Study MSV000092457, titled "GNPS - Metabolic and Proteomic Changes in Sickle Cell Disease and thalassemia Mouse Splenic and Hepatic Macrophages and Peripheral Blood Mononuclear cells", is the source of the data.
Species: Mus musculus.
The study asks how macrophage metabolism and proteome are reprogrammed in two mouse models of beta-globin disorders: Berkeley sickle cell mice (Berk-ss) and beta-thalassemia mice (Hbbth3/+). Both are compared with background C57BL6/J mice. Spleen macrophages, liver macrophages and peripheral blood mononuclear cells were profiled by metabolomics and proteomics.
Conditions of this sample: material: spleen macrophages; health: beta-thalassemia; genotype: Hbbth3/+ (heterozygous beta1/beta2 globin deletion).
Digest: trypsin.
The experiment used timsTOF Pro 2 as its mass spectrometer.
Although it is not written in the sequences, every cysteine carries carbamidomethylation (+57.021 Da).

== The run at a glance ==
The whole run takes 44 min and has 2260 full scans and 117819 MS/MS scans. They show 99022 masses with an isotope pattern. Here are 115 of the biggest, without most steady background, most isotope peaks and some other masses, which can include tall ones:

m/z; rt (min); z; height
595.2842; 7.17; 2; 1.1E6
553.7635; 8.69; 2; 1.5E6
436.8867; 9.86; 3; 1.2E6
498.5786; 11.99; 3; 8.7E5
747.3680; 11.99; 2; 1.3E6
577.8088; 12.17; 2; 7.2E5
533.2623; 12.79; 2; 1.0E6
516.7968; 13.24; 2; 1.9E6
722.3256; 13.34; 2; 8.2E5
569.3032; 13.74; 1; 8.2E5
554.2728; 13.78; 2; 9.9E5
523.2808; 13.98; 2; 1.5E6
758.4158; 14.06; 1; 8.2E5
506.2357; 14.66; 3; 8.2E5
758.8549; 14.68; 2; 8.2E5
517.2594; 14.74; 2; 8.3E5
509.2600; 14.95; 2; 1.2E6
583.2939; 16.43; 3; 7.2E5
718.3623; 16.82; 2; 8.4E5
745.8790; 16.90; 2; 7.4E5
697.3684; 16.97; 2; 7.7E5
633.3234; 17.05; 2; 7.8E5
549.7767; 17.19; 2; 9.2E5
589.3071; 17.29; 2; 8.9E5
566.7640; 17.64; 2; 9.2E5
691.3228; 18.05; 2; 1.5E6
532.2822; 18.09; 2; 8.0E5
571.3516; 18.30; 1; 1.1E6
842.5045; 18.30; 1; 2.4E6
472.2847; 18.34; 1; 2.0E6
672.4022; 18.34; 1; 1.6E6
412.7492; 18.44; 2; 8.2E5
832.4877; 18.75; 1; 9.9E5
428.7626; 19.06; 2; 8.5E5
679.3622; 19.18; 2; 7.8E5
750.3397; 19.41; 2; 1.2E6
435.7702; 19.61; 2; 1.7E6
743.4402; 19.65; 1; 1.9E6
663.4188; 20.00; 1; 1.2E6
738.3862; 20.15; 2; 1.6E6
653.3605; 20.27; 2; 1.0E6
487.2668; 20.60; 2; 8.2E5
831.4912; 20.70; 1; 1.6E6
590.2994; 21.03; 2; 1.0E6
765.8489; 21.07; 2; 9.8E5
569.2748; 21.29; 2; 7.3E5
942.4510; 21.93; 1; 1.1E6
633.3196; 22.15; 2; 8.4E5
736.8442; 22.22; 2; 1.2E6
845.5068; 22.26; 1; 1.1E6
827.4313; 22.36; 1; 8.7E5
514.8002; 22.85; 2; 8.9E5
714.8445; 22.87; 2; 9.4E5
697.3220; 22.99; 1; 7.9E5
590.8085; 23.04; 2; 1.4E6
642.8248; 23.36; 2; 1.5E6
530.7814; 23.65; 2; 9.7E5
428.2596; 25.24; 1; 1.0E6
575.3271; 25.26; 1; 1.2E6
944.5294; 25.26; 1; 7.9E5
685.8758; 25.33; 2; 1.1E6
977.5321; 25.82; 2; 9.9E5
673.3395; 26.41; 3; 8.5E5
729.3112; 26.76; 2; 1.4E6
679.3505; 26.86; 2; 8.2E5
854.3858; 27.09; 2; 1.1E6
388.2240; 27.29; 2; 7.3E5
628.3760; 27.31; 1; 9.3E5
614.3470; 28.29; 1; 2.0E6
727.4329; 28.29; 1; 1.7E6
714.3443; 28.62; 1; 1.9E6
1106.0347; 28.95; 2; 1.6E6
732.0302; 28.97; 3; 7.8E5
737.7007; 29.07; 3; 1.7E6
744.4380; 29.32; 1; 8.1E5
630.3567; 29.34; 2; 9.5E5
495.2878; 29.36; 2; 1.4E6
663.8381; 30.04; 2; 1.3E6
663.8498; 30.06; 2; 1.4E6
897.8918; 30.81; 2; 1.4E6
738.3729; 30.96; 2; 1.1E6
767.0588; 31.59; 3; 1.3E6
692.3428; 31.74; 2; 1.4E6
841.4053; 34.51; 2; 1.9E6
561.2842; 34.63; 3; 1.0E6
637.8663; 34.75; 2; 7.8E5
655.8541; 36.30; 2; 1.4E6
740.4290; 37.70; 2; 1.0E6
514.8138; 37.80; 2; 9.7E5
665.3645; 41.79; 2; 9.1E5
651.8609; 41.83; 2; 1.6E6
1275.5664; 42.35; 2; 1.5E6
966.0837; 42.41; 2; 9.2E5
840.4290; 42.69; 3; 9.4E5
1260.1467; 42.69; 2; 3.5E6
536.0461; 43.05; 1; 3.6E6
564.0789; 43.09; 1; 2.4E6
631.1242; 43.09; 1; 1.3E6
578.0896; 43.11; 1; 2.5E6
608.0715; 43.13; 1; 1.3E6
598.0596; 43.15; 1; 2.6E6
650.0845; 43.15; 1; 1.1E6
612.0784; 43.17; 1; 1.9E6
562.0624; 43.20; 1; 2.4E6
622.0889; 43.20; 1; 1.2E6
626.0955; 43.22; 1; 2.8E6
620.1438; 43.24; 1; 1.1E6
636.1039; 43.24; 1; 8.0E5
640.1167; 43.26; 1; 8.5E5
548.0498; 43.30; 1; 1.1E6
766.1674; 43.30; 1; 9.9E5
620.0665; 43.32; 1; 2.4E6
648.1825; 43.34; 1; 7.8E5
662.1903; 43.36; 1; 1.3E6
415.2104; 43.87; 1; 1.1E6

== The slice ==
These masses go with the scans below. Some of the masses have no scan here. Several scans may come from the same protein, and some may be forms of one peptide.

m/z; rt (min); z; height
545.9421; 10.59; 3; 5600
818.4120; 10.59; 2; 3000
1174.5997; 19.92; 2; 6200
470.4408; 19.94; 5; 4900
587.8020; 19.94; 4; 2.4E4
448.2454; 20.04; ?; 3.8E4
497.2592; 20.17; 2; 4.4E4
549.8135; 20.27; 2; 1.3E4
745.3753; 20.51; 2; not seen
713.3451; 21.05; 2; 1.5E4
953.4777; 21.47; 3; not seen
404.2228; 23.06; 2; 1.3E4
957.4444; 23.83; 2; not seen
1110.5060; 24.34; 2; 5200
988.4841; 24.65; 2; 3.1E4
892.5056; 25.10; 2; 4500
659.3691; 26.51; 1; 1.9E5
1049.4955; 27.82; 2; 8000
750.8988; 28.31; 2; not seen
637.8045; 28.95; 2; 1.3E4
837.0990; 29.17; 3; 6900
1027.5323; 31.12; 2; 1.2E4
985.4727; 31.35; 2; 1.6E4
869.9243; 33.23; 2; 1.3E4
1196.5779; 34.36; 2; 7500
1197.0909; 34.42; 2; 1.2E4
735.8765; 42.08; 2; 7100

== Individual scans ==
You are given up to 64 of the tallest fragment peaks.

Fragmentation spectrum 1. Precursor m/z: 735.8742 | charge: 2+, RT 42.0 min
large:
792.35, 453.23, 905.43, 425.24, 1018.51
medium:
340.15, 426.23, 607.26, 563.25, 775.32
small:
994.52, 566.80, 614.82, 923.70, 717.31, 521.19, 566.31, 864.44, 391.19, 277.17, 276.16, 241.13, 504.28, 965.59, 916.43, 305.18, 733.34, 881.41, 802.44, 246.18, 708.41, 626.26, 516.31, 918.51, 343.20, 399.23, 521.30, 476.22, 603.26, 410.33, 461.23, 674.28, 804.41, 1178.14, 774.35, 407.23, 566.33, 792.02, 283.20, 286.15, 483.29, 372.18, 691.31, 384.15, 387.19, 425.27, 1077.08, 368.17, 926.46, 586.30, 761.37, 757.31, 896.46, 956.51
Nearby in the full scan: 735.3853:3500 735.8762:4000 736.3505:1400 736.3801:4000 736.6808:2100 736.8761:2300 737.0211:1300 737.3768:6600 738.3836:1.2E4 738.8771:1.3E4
Ions assigned:
792.35: y(7)
453.23: b(4)
905.43: y(8)
425.24: a(4)
1018.51: y(9)
340.15: b(3)
607.26: y(5)
775.32: y(7)-17
614.82: y(11)-18^2
717.31: y(6)-18
566.31: b(5)
391.19: y(3)
276.16: y(2)
774.35: y(7)-18
368.17: y(6)^2
Interpretation: (-18.01)-EIDLLLGQTDDTR
Match confidence: leaning
Source protein: U5 small nuclear ribonucleoprotein 200 kDa helicase (Snrnp200, Q6P4T2), if the peptide is right

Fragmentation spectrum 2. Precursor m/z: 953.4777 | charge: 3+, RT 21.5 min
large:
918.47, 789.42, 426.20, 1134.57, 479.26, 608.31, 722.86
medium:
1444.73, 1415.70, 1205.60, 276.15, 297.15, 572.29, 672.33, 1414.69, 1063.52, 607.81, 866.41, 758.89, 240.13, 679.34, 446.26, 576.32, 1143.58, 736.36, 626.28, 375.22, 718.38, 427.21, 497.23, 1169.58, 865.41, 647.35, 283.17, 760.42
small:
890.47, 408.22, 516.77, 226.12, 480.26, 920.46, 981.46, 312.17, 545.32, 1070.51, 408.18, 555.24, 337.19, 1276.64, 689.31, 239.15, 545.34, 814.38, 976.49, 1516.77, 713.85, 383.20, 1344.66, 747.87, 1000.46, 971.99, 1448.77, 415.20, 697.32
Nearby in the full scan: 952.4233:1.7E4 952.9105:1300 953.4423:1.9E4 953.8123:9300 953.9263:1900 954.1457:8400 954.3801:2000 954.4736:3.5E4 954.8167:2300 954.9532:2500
Ions assigned:
918.47: b(11)
789.42: b(10)
426.20: internal AEPQ
1134.57: y(11)
479.26: b(6)
722.86: y(15)^2
1444.73: y(15)
1415.70: b(16) M+1
1205.60: y(12)
276.15: y(2)
297.15: internal PQA
1414.69: b(16)
1063.52: y(10)
240.13: b(3)
446.26: y(4)
576.32: b(7)
1143.58: b(13)
375.22: y(3)
718.38: b(9)
497.23: internal PQAEA
647.35: b(8)
760.42: y(7)
890.47: a(11)
408.22: b(5)
226.12: internal PQ
337.19: b(4)
1276.64: y(13)
545.34: y(5)
814.38: y(17)-17^2
976.49: y(9)
713.85: y(15)-18^2
Interpretation: APAPAAPAAAEPQAEAPAAAASSEQSVAVKE
Match confidence: fairly confident
Source protein: Brain acid soluble protein 1 (Basp1, Q91XV3)

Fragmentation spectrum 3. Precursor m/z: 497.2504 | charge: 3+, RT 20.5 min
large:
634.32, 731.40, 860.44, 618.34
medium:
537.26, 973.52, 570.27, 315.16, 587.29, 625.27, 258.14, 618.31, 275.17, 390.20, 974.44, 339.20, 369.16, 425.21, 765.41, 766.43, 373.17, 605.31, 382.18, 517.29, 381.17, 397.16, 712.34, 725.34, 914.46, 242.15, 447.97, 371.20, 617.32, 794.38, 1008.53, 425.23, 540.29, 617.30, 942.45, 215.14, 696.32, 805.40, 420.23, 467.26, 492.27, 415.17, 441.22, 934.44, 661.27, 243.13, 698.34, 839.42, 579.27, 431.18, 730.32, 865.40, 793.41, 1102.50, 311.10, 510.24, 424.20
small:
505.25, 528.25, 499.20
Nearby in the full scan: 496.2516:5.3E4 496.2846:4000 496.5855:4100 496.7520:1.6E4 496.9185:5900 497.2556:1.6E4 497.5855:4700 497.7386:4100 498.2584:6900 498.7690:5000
Ions assigned:
634.32: y(5)
537.26: y(4)
315.16: internal SIN
258.14: y(2)-17
275.17: y(2)
390.20: y(3)
373.17: y(3)-17
382.18: internal HPF
242.15: b(2)
617.30: y(5)-17
415.17: internal NYH
934.44: y(7)
839.42: b(7)-17
528.25: internal INYH
Interpretation: IQSINYHPFDQK
Match confidence: confident
Source protein: Olfactomedin-4 (Olfm4, Q3UZZ4)

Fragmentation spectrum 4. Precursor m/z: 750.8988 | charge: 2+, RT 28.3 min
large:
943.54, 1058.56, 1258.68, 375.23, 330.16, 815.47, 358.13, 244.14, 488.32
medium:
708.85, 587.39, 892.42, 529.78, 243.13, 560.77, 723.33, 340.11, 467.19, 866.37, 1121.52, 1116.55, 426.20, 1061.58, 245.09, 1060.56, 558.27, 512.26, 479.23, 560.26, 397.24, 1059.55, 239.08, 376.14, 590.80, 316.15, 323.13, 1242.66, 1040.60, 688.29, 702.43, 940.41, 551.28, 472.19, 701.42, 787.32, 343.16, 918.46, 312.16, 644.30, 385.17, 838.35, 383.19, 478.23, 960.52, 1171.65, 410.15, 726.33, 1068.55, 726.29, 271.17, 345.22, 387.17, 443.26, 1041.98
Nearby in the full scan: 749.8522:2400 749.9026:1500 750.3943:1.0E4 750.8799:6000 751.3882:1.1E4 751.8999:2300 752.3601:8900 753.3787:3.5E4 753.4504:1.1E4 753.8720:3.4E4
Ions assigned:
943.54: y(8)
1058.56: y(9)
1258.68: y(11)
375.23: y(3)
330.16: b(3)
815.47: y(7)
358.13: internal DQN
488.32: y(4)
587.39: y(5)
529.78: y(9)^2
243.13: b(2)
558.27: b(5)
316.15: internal SLD
701.42: y(6)
312.16: b(3)-18
1171.65: y(10)
271.17: y(2)-17
443.26: b(4)
Interpretation: LESLDQNNVLSIR
Match confidence: confident
Source protein: Olfactomedin-4 (Olfm4, Q3UZZ4)

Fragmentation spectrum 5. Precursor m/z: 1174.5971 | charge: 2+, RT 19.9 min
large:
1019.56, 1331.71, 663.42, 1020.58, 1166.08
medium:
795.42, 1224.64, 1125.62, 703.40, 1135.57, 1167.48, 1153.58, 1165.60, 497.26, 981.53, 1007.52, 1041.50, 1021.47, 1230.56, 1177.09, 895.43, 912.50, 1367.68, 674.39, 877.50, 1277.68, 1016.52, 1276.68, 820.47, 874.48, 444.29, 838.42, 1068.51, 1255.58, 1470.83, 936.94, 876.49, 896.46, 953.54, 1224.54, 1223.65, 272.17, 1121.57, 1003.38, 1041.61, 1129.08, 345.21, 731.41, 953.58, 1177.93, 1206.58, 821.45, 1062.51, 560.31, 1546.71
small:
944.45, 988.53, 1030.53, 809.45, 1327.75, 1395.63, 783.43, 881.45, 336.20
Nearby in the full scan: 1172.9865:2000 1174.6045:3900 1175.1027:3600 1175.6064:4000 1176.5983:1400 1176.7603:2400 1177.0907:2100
Ions assigned:
1166.08: p-17^2
703.40: y(7)
1165.60: p-18^2
912.50: b(8)
674.39: b(6)
1277.68: y(12) M+1
1276.68: y(12)
444.29: y(4)
953.54: y(9)
944.45: y(17)^2
1395.63: b(12)
Interpretation: LLYAVNTHCHADHITGTGVLR
Match confidence: fairly confident
Source protein: Persulfide dioxygenase ETHE1, mitochondrial (Ethe1, Q9DCM0)

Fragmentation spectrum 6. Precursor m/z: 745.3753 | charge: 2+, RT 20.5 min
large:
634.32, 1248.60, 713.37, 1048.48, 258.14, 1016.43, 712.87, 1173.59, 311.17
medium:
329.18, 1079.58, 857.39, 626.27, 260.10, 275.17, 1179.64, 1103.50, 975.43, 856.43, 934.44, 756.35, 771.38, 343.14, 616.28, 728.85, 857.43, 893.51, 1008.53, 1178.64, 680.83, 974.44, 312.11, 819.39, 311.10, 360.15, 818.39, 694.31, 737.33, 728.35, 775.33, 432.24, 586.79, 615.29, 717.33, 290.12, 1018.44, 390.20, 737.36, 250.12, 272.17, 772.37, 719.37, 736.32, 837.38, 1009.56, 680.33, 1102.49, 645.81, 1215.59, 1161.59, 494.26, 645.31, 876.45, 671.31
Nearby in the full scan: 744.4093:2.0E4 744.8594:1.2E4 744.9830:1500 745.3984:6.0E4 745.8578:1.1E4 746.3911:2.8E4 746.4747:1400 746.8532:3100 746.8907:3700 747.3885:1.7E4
Same neutral mass as scan 3, at another charge and at about the same time. The peaks in common include that scan's y(2), y(3), y(5) and y(7).
Ions assigned:
634.32: y(5)
1248.60: y(10)
1048.48: y(8)
258.14: y(2)-17
311.17: b(3)-18
329.18: b(3)
275.17: y(2)
856.43: b(7)
934.44: y(7)
771.38: y(6)
616.28: y(10)-17^2
680.83: y(11)-17^2 M+1
390.20: y(3)
719.37: b(6)
680.33: y(11)-17^2
1215.59: b(10)
1161.59: y(9)
Interpretation: IQSINYHPFDQK
Match confidence: confident
Source protein: Olfactomedin-4 (Olfm4, Q3UZZ4)

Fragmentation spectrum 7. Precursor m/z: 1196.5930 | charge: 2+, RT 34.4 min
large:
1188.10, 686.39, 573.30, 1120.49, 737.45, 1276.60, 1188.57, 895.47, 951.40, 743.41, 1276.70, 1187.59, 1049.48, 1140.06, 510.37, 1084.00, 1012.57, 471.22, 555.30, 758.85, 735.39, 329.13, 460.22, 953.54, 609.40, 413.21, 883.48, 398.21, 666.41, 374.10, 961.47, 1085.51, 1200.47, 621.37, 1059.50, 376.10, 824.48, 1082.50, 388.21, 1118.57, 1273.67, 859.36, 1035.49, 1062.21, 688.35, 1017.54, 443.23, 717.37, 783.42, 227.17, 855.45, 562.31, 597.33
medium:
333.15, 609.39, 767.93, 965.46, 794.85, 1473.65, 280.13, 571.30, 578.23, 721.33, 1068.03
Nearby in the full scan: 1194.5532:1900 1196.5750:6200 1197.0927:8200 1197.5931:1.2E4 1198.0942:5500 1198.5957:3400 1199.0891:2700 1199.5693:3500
Ions assigned:
1188.10: p-17^2
1120.49: y(10)
737.45: b(8)
1276.60: y(12)
1187.59: p-18^2
1049.48: y(9)
1140.06: y(22)^2
666.41: b(7)
824.48: b(9)
1082.50: y(21)-18^2
609.39: b(6)
721.33: y(6)
Interpretation: LPLTLAGASYEGVAVNDCIESGR
Match confidence: fairly confident
Source protein: Protoporphyrinogen oxidase (Ppox, P51175)
Further peaks fit a co-eluting peptide: LLCSVIGGTDQAQWEDITGTTK, 2+, precursor 1197.09. Ions: b(5) 573.30, b(6) 686.39, y(7) 735.39, b(7) 743.41

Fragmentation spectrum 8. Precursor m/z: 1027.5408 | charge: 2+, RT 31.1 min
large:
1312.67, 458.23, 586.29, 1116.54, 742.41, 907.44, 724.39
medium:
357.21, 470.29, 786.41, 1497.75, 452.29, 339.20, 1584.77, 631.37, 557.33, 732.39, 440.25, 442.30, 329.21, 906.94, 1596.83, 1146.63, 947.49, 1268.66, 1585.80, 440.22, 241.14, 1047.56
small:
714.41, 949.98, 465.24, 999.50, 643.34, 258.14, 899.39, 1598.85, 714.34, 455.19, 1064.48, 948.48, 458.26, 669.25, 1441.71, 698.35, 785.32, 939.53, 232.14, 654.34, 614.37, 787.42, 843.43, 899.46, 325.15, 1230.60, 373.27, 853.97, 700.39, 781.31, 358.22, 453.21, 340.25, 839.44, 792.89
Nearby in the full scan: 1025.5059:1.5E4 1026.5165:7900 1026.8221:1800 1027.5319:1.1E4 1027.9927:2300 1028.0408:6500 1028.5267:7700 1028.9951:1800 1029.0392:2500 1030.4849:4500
Ions assigned:
1312.67: y(12)
458.23: y(4)
586.29: y(5)
1116.54: y(10)
742.41: b(8)
724.39: b(8)-18
357.21: b(4)
470.29: b(5)
786.41: y(7)
1497.75: y(14)
452.29: b(5)-18
339.20: b(4)-18
1584.77: y(15)
557.33: b(6)
442.30: a(5)
1596.83: b(16)
1268.66: b(13)
440.22: y(4)-18
714.41: a(8)
258.14: b(3)
232.14: y(2)
792.89: y(15)^2
Interpretation: GVTVLSGQPVCGLSLQPEGR
Match confidence: confident
Source protein: Protoporphyrinogen oxidase (Ppox, P51175)

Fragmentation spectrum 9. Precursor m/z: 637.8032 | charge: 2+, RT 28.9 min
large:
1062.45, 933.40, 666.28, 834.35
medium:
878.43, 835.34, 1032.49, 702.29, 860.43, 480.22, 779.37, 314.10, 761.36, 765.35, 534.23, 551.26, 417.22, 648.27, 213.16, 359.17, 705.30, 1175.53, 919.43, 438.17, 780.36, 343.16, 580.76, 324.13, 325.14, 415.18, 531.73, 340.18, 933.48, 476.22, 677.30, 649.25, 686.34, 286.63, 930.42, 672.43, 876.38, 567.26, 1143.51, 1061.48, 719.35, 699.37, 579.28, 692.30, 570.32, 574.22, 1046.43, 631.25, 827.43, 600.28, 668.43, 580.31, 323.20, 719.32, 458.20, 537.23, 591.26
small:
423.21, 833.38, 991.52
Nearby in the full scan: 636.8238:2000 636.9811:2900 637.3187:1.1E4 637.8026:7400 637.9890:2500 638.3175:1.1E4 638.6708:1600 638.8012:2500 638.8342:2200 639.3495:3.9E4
Ions assigned: no assignments
Interpretation: none found

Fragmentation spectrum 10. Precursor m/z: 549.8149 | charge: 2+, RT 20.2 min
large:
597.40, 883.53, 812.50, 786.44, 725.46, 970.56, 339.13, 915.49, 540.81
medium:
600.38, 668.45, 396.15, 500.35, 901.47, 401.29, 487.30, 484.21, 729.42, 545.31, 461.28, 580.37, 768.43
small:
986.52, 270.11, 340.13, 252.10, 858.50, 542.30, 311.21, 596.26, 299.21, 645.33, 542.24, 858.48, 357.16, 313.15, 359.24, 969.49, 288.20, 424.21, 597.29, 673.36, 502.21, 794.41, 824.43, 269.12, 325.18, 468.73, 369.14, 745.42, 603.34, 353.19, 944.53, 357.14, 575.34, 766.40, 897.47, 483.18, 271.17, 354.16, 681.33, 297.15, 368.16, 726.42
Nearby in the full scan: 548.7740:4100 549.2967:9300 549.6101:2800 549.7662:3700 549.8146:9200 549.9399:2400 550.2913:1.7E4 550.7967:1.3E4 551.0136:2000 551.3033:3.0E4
Ions assigned:
597.40: y(5)
883.53: y(9)
812.50: y(8)
725.46: y(7)
970.56: y(10)
540.81: p-18^2
668.45: y(6)
500.35: y(4)
401.29: y(3)
484.21: b(6)-18
580.37: y(5)-17
270.11: b(3)-17
299.21: y(5)^2
288.20: y(2)
794.41: b(9)-17
269.12: b(3)-18
357.14: b(4)-17
Interpretation: QSASGAPVLLR
Match confidence: confident
Source protein: Persulfide dioxygenase ETHE1, mitochondrial (Ethe1, Q9DCM0)

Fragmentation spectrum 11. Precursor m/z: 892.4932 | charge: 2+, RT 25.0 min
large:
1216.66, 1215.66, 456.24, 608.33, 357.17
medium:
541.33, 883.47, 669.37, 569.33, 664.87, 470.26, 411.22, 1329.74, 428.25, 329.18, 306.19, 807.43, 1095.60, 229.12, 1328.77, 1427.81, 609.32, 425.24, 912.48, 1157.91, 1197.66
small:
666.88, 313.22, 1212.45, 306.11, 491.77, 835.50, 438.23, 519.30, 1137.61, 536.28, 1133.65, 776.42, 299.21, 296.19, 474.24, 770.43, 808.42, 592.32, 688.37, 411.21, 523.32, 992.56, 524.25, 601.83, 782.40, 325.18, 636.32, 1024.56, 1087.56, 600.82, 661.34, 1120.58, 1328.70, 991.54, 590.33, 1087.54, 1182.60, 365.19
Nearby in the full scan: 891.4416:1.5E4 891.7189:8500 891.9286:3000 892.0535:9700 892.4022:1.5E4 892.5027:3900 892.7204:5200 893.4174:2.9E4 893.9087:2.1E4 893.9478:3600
Ions assigned:
1216.66: y(11) M+1
1215.66: y(11)
456.24: b(5)
608.33: y(11)^2
357.17: b(4)
541.33: a(6)
669.37: y(6)
569.33: b(6)
664.87: y(12)^2
428.25: a(5)
329.18: a(4)
1427.81: y(13)
1197.66: y(11)-18
776.42: b(8)-18
661.34: internal PQALHN
365.19: internal LHN
Interpretation: GGLEVLPQALHNHLASK
Match confidence: fairly confident
Source protein: Protoporphyrinogen oxidase (Ppox, P51175)

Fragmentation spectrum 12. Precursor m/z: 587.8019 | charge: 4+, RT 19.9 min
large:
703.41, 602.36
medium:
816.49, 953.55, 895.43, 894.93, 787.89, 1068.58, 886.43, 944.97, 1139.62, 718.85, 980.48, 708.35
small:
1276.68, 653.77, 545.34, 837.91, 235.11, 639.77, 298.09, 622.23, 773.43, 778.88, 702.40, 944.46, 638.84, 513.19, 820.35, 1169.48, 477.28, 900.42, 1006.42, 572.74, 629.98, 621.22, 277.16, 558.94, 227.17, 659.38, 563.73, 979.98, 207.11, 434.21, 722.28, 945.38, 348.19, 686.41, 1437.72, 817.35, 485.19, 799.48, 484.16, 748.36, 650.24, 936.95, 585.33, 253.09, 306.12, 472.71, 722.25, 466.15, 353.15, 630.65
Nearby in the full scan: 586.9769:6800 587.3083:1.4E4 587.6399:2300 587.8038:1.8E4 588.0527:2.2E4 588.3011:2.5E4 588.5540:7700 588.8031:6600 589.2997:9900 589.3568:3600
Same neutral mass as scan 5, in a different charge state and at about the same time. Shared peaks include scan 5's y(7), y(9), y(12) and y(17)^2.
Ions assigned:
703.41: y(7)
602.36: y(6)
816.49: y(8)
953.55: y(9)
895.43: y(16)^2 M+1
894.93: y(16)^2
1068.58: y(10)
886.43: y(16)-17^2
944.97: y(17)^2 M+1
1139.62: y(11)
718.85: y(13)^2
1276.68: y(12)
545.34: y(5)
837.91: y(15)^2
235.11: internal YA
778.88: y(14)-17^2
944.46: y(17)^2
638.84: y(12)^2
513.19: internal NTHC
477.28: y(9)^2
629.98: y(17)^3
277.16: internal LY
558.94: y(15)^3
227.17: b(2)
979.98: y(18)^2
207.11: internal YA-28
484.16: internal CHAD
585.33: y(6)-17
253.09: internal DH
Interpretation: LLYAVNTHCHADHITGTGVLR
Match confidence: confident
Source protein: Persulfide dioxygenase ETHE1, mitochondrial (Ethe1, Q9DCM0)

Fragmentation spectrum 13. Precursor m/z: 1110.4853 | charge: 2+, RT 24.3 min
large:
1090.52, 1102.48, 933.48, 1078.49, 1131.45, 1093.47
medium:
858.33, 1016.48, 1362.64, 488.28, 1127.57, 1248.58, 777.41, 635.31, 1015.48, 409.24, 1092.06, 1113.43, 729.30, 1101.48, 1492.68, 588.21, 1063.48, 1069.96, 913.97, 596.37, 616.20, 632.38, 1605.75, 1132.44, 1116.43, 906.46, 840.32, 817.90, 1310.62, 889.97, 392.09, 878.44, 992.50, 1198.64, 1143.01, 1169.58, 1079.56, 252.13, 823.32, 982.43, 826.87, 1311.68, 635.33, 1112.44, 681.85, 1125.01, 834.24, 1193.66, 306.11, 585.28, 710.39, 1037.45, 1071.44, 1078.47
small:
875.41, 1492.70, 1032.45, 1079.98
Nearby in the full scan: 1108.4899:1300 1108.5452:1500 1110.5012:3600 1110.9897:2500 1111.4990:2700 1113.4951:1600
Ions assigned:
1090.52: y(10)
858.33: b(7)
1362.64: y(13)
488.28: y(4)
1127.57: y(11)-64
1248.58: y(12)
777.41: y(7)
635.31: y(5)
1113.43: b(10)-17
729.30: b(6)
1101.48: p-18^2
588.21: a(5)
616.20: b(5)
840.32: b(7)-18
878.44: y(8)
1112.44: b(10)-18
875.41: y(16)-18^2
Interpretation: ASMM(+31.99)YLENGTPDTAAM(+15.99)ALER
Match confidence: doubtful
Could also be: ASM(+31.99)MYLENGTPDTAAM(+15.99)ALER (doubtful)
Same sequence; the site is what is uncertain.
Source protein: Gamma-soluble NSF attachment protein (Napg, Q9CWZ7), if the peptide is right

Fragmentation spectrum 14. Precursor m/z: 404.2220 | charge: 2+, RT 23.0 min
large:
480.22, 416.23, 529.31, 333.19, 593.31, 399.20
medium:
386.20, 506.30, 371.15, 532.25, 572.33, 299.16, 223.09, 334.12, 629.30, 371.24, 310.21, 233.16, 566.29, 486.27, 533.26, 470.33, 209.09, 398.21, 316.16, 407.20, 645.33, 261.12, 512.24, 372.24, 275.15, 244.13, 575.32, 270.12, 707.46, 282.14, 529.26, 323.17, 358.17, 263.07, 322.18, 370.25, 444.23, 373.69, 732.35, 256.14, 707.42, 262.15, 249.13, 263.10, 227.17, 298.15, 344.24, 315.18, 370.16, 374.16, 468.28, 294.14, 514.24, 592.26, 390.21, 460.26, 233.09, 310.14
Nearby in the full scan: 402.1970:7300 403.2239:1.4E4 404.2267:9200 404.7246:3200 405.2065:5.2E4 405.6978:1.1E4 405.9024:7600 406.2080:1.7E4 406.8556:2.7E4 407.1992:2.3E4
Ions assigned:
480.22: y(4)
416.23: y(4)-64
529.31: y(5)-64
333.19: y(3)
593.31: y(5)
310.21: b(3)-18
316.16: y(3)-17
262.15: y(2)
315.18: y(3)-18
Interpretation: TLLM(+15.99)ASR
Match confidence: fairly confident
Source protein: Cgn protein (Cgn, Q32NZ7)

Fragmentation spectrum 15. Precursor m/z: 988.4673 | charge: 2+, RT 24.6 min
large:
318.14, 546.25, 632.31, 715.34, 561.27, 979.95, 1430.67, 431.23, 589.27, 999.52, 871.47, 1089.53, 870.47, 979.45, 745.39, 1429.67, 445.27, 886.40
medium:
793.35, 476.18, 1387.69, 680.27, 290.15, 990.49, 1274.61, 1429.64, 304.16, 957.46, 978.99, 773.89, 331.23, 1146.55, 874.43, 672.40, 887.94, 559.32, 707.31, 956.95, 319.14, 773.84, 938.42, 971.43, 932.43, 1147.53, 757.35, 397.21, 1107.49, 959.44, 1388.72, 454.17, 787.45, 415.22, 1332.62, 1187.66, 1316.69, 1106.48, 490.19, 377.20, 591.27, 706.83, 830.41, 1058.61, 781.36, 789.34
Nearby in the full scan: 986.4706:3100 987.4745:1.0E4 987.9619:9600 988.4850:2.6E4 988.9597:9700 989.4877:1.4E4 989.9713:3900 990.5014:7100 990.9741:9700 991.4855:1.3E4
Ions assigned:
561.27: a(5)
979.95: p-17^2
589.27: b(5)
999.52: y(9)
870.47: y(8)
445.27: y(4)
476.18: internal CSEV
1387.69: y(12)
1274.61: y(11)
331.23: y(3)
1146.55: y(10)
1107.49: b(9) M+1
959.44: b(8)-18
1106.48: b(9)
490.19: b(4)
830.41: b(7)
Interpretation: ICSEVLQM(+15.99)EPDNVNALK
Match confidence: confident
Source protein: DnaJ homolog subfamily C member 3 (Dnajc3, Q91YW3)

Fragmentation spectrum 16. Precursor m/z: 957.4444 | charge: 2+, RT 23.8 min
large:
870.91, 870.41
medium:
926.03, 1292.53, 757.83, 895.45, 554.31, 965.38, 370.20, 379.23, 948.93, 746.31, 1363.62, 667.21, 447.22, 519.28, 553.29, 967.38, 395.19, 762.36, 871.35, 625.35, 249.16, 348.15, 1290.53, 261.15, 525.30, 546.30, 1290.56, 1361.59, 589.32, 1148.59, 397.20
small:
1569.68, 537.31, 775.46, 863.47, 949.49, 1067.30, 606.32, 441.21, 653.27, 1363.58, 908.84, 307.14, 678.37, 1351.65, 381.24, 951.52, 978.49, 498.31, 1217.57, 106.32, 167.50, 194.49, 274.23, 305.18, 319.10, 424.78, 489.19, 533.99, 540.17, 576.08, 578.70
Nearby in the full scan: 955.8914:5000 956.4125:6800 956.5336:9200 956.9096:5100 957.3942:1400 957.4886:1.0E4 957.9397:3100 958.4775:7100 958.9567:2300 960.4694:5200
Ions assigned:
870.91: y(16)^2 M+1
870.41: y(16)^2
965.38: y(8)
948.93: p-17^2
553.29: b(6)
525.30: a(6)
1290.56: y(11)
1361.59: y(12)
949.49: b(10)
606.32: b(7)-18
Interpretation: SSPPAIAPLDPTDSCEEK
Match confidence: tentative
Source protein: Eukaryotic translation initiation factor 2D (Eif2d, Q61211), if the peptide is right

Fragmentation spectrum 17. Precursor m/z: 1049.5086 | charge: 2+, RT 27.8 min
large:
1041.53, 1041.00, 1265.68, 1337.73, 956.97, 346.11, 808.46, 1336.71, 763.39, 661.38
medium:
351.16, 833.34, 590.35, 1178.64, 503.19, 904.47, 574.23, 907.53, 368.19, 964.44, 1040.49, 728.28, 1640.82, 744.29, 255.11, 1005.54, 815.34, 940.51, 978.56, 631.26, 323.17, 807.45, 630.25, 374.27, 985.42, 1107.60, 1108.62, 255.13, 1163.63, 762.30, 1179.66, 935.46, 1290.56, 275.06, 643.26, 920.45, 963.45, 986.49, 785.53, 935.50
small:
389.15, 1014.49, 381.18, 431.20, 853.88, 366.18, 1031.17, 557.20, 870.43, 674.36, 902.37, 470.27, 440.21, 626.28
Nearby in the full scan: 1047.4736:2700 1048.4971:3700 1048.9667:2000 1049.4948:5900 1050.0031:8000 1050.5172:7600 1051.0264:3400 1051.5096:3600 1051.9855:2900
Ions assigned:
1041.00: p-17^2
1265.68: y(12)
956.97: y(18)^2
346.11: b(3)
808.46: y(7)
1336.71: y(13)
661.38: y(6)
833.34: b(8)
590.35: y(5)
1178.64: y(11)
503.19: internal NCID
574.23: b(5)
907.53: y(8)
1040.49: p-18^2
744.29: b(7)-18
815.34: b(8)-18
978.56: y(9)
374.27: y(3)
1107.60: y(10)
762.30: b(7)
1290.56: b(13)
643.26: b(6)-18
389.15: internal CID
557.20: b(5)-17
902.37: b(9)-18
Interpretation: ANCIDSTASAEAVFASEVKK
Match confidence: confident
Source protein: rRNA 2'-O-methyltransferase fibrillarin (Fbl, P35550)

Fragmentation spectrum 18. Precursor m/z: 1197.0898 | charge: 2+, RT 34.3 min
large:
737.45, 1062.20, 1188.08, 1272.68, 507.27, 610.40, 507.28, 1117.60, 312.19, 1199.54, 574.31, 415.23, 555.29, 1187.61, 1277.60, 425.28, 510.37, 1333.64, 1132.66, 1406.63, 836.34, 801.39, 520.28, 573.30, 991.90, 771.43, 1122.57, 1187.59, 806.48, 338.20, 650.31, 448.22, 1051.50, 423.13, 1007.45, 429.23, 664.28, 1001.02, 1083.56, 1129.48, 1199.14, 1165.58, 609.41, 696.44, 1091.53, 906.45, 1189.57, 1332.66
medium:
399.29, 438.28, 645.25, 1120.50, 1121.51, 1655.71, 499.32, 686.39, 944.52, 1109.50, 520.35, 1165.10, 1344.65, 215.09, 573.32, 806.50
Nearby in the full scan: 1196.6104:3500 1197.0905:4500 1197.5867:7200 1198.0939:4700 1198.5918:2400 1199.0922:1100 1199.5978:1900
Against scan 7, the neutral mass is about 0.99 Da heavier. Recurring here: scan 7's b(8). Moved by the same mass: scan 7's y(10) to 1121.51, y(12) to 1277.60.
Ions assigned:
737.45: b(8)
1188.08: p-18^2
1272.68: b(13)
1277.60: y(12)
425.28: b(4)
1406.63: y(13)
836.34: y(7)
806.48: b(9)-18
448.22: y(4)
609.41: b(6)
1121.51: y(10)
520.35: b(5)-18
Interpretation: LPLTLAGASYEGVAVN(+0.98)DCIESGR
Match confidence: tentative
Could also be: LPLTLAGASYEGVAVNDCIESGR picked at isotope +1 (doubtful)
Deamidation and a 13C precursor both add about 1 Da.
Source protein: Protoporphyrinogen oxidase (Ppox, P51175), if the peptide is right

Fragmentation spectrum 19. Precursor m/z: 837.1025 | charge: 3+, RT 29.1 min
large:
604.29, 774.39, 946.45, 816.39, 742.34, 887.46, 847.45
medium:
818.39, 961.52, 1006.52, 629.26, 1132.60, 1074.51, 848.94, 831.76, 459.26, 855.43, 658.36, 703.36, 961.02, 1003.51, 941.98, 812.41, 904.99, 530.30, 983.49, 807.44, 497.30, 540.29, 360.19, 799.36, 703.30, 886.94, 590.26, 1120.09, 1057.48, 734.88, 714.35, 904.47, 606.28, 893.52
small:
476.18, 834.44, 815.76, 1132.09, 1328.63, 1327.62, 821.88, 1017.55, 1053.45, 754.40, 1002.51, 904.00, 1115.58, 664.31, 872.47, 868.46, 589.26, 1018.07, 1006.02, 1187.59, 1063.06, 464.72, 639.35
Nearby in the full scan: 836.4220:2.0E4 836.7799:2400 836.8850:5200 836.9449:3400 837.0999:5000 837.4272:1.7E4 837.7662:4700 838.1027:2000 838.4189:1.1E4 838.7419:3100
Ions assigned:
604.29: y(5)
774.39: y(7)
816.39: b(7)
887.46: y(8)
847.45: y(15)^2
961.52: y(17)^2 M+1
1132.60: y(20)^2 M+1
703.36: y(6)
961.02: y(17)^2
540.29: y(5)-64
799.36: b(7)-17
703.30: b(6)
734.88: y(13)^2
476.18: b(4)
815.76: p-64^3
1132.09: y(20)^2
1017.55: y(18)^2
754.40: b(13)^2
1002.51: y(9)
904.00: y(16)^2
1115.58: y(10)
868.46: b(15)^2
589.26: b(5)
639.35: y(6)-64
Interpretation: VM(+15.99)DNLNLPKPQQIDIAVPANM(+15.99)R
Match confidence: confident
Source protein: Persulfide dioxygenase ETHE1, mitochondrial (Ethe1, Q9DCM0)

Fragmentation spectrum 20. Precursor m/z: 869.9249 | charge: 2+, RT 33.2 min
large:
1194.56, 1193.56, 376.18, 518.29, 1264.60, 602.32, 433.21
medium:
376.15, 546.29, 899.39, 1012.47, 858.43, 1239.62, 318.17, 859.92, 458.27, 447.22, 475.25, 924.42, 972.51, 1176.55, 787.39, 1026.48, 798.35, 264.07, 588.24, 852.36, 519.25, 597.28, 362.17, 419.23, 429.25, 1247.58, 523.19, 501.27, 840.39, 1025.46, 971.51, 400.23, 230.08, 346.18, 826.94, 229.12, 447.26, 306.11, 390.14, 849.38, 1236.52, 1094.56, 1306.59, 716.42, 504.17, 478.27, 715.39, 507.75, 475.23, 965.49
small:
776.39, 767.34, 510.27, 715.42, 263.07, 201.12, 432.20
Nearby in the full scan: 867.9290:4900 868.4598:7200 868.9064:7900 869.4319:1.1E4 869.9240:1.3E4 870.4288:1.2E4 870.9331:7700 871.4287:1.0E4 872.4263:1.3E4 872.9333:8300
Ions assigned:
1194.56: y(11) M+1
1193.56: y(11)
376.18: b(3)
1264.60: y(12)
433.21: internal DFVA
546.29: b(5)
924.42: y(8)
597.28: y(11)^2
1247.58: y(12)-17
1025.46: y(9)
201.12: a(2)
Interpretation: LDFVAPATGGHNYTLY
Match confidence: fairly confident
Source protein: U5 small nuclear ribonucleoprotein 200 kDa helicase (Snrnp200, Q6P4T2)

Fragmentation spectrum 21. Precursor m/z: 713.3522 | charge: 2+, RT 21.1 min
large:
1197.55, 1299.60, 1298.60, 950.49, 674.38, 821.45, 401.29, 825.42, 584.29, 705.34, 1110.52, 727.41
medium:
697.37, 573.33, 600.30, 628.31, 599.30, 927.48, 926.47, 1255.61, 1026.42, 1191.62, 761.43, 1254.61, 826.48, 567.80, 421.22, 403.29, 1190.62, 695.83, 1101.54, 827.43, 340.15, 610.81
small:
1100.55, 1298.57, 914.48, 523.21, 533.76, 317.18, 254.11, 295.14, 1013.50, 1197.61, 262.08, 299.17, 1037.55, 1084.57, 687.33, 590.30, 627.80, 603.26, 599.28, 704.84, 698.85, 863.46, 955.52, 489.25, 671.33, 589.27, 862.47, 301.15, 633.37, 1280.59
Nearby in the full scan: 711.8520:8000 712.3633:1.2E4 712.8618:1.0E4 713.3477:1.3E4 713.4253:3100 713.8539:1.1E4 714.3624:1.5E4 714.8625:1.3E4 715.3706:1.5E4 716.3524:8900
Ions assigned:
825.42: y(6)
584.29: y(4)
697.37: y(5)
600.30: b(7)
599.30: y(10)^2
927.48: y(7) M+1
926.47: y(7)
1255.61: y(11) M+1
761.43: y(6)-64
1254.61: y(11)
421.22: y(3)
1100.55: y(9)
1013.50: y(8)
1197.61: y(10)
590.30: y(10)-18^2
627.80: y(11)^2
862.47: y(7)-64
633.37: y(5)-64
Interpretation: AVGPSSTQLYM(+15.99)VR picked at isotope +1
Match confidence: leaning
Source protein: Cytoplasmic FMR1-interacting protein 1 (Cyfip1, Q7TMB8) (or a close relative), if the peptide is right

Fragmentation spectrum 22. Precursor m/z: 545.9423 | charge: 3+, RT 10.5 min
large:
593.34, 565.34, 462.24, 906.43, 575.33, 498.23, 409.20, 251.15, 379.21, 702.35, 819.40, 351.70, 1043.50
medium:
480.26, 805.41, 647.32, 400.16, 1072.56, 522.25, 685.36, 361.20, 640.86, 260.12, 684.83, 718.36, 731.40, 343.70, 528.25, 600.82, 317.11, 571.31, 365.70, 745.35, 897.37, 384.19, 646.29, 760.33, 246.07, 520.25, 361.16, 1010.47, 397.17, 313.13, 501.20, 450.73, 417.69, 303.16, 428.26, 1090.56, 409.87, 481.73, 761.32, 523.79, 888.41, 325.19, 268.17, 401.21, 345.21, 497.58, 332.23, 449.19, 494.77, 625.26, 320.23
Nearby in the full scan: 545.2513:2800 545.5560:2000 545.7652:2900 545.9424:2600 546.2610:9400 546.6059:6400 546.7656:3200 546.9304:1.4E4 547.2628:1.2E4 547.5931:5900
Ions assigned:
593.34: b(5)
565.34: a(5)
462.24: b(4)-18
906.43: y(8)
575.33: b(5)-18
409.20: y(3)
251.15: b(2)
379.21: b(3)
819.40: y(7)
1043.50: y(9)
480.26: b(4)
647.32: y(5)
1072.56: b(10)-18
522.25: y(9)^2
361.20: b(3)-18
684.83: y(12)-17^2
718.36: y(6)
528.25: y(4)-18
365.70: b(6)^2
745.35: b(13)^2
1090.56: b(10)
888.41: y(8)-18
Interpretation: HLQTLHSTATHFDK
Match confidence: confident
Source protein: Receptor-type tyrosine-protein phosphatase epsilon (Ptpre, P49446)

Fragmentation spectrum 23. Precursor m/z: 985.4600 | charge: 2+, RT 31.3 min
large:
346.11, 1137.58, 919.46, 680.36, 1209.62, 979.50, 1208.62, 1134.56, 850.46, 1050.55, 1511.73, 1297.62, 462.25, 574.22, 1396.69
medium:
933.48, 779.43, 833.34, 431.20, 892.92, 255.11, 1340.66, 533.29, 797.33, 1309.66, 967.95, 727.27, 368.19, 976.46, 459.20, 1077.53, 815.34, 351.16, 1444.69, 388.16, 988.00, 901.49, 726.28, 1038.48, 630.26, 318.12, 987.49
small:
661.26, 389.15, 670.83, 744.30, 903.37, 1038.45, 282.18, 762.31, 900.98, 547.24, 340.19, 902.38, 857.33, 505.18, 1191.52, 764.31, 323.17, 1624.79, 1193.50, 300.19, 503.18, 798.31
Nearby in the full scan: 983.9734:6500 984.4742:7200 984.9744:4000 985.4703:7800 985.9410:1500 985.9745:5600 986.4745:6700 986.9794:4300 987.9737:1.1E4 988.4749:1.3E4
Relative to scan 17, the neutral mass is about 128.10 Da lighter. Shared peaks include that scan's b(3), b(5), b(7) and b(8). Shifted by that mass: that scan's y(5) to 462.25 (y(4) here), y(6) to 533.29 (y(5) here), y(7) to 680.36 (y(6) here), y(8) to 779.43 (y(7) here), y(9) to 850.46 (y(8) here).
Ions assigned:
346.11: b(3)
1137.58: y(11)
680.36: y(6)
1209.62: y(12) M+1
979.50: y(9)
1208.62: y(12)
850.46: y(8)
1050.55: y(10)
1511.73: y(15)
462.25: y(4)
574.22: b(5)
1396.69: y(14)
779.43: y(7)
833.34: b(8)
431.20: a(4)
892.92: y(17)^2
533.29: y(5)
1309.66: y(13)
976.46: p-18^2
459.20: b(4)
815.34: b(8)-18
318.12: a(3)
661.26: b(6)
389.15: internal CID
744.30: b(7)-18
762.31: b(7)
902.38: b(9)-18
1191.52: b(12)
1624.79: y(16)
Interpretation: ANCIDSTASAEAVFASEVK
Match confidence: confident
Source protein: rRNA 2'-O-methyltransferase fibrillarin (Fbl, P35550)

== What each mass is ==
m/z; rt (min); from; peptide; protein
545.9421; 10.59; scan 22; HLQTLHSTATHFDK; Ptpre
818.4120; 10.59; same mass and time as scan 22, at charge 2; HLQTLHSTATHFDK; Ptpre
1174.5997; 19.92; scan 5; LLYAVNTHCHADHITGTGVLR; Ethe1
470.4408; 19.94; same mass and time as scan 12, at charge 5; LLYAVNTHCHADHITGTGVLR; Ethe1
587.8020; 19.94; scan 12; LLYAVNTHCHADHITGTGVLR; Ethe1
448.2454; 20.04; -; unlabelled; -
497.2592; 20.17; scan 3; IQSINYHPFDQK; Olfm4
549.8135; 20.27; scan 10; QSASGAPVLLR; Ethe1
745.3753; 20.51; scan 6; IQSINYHPFDQK; Olfm4
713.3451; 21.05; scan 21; AVGPSSTQLYM(+15.99)VR picked at isotope +1 (uncertain); Cyfip1 (or a close relative), if the peptide is right
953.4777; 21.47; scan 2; APAPAAPAAAEPQAEAPAAAASSEQSVAVKE; Basp1
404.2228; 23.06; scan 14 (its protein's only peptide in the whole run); TLLM(+15.99)ASR; Cgn (rests on one peptide)
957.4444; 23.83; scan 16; SSPPAIAPLDPTDSCEEK (uncertain); Eif2d, if the peptide is right
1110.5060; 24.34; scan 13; ASMM(+31.99)YLENGTPDTAAM(+15.99)ALER (only a guess); Napg, if the peptide is right
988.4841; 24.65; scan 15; ICSEVLQM(+15.99)EPDNVNALK; Dnajc3
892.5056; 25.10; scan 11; GGLEVLPQALHNHLASK; Ppox
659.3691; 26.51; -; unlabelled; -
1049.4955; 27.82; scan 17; ANCIDSTASAEAVFASEVKK; Fbl
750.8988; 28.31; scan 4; LESLDQNNVLSIR; Olfm4
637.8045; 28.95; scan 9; unlabelled; -
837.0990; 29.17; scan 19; VM(+15.99)DNLNLPKPQQIDIAVPANM(+15.99)R; Ethe1
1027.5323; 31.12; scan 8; GVTVLSGQPVCGLSLQPEGR; Ppox
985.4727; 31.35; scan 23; ANCIDSTASAEAVFASEVK; Fbl
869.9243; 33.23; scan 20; LDFVAPATGGHNYTLY; Snrnp200
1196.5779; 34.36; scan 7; LPLTLAGASYEGVAVNDCIESGR; Ppox
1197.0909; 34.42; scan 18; LPLTLAGASYEGVAVN(+0.98)DCIESGR (uncertain); Ppox, if the peptide is right
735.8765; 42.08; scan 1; (-18.01)-EIDLLLGQTDDTR (uncertain); Snrnp200, if the peptide is right

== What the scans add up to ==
- Scans 3, 4 and 6: 2 peptides of Olfactomedin-4 (Olfm4, Q3UZZ4). These scans cover residues 193-205 and 470-481 of its 505 residues.
- Scans 5, 10, 12 and 19: 3 peptides of Persulfide dioxygenase ETHE1, mitochondrial (Ethe1, Q9DCM0). These scans cover residues 16-26, 72-92 and 225-246 of its 254 residues.
- Scans 7, 8 and 11: 3 peptides of Protoporphyrinogen oxidase (Ppox, P51175). These scans cover residues 231-267 and 442-464 of its 477 residues. Scan 18 may belong here too.
- Scans 17 and 23: 2 peptides of rRNA 2'-O-methyltransferase fibrillarin (Fbl, P35550). These scans cover residues 272-291 of its 327 residues.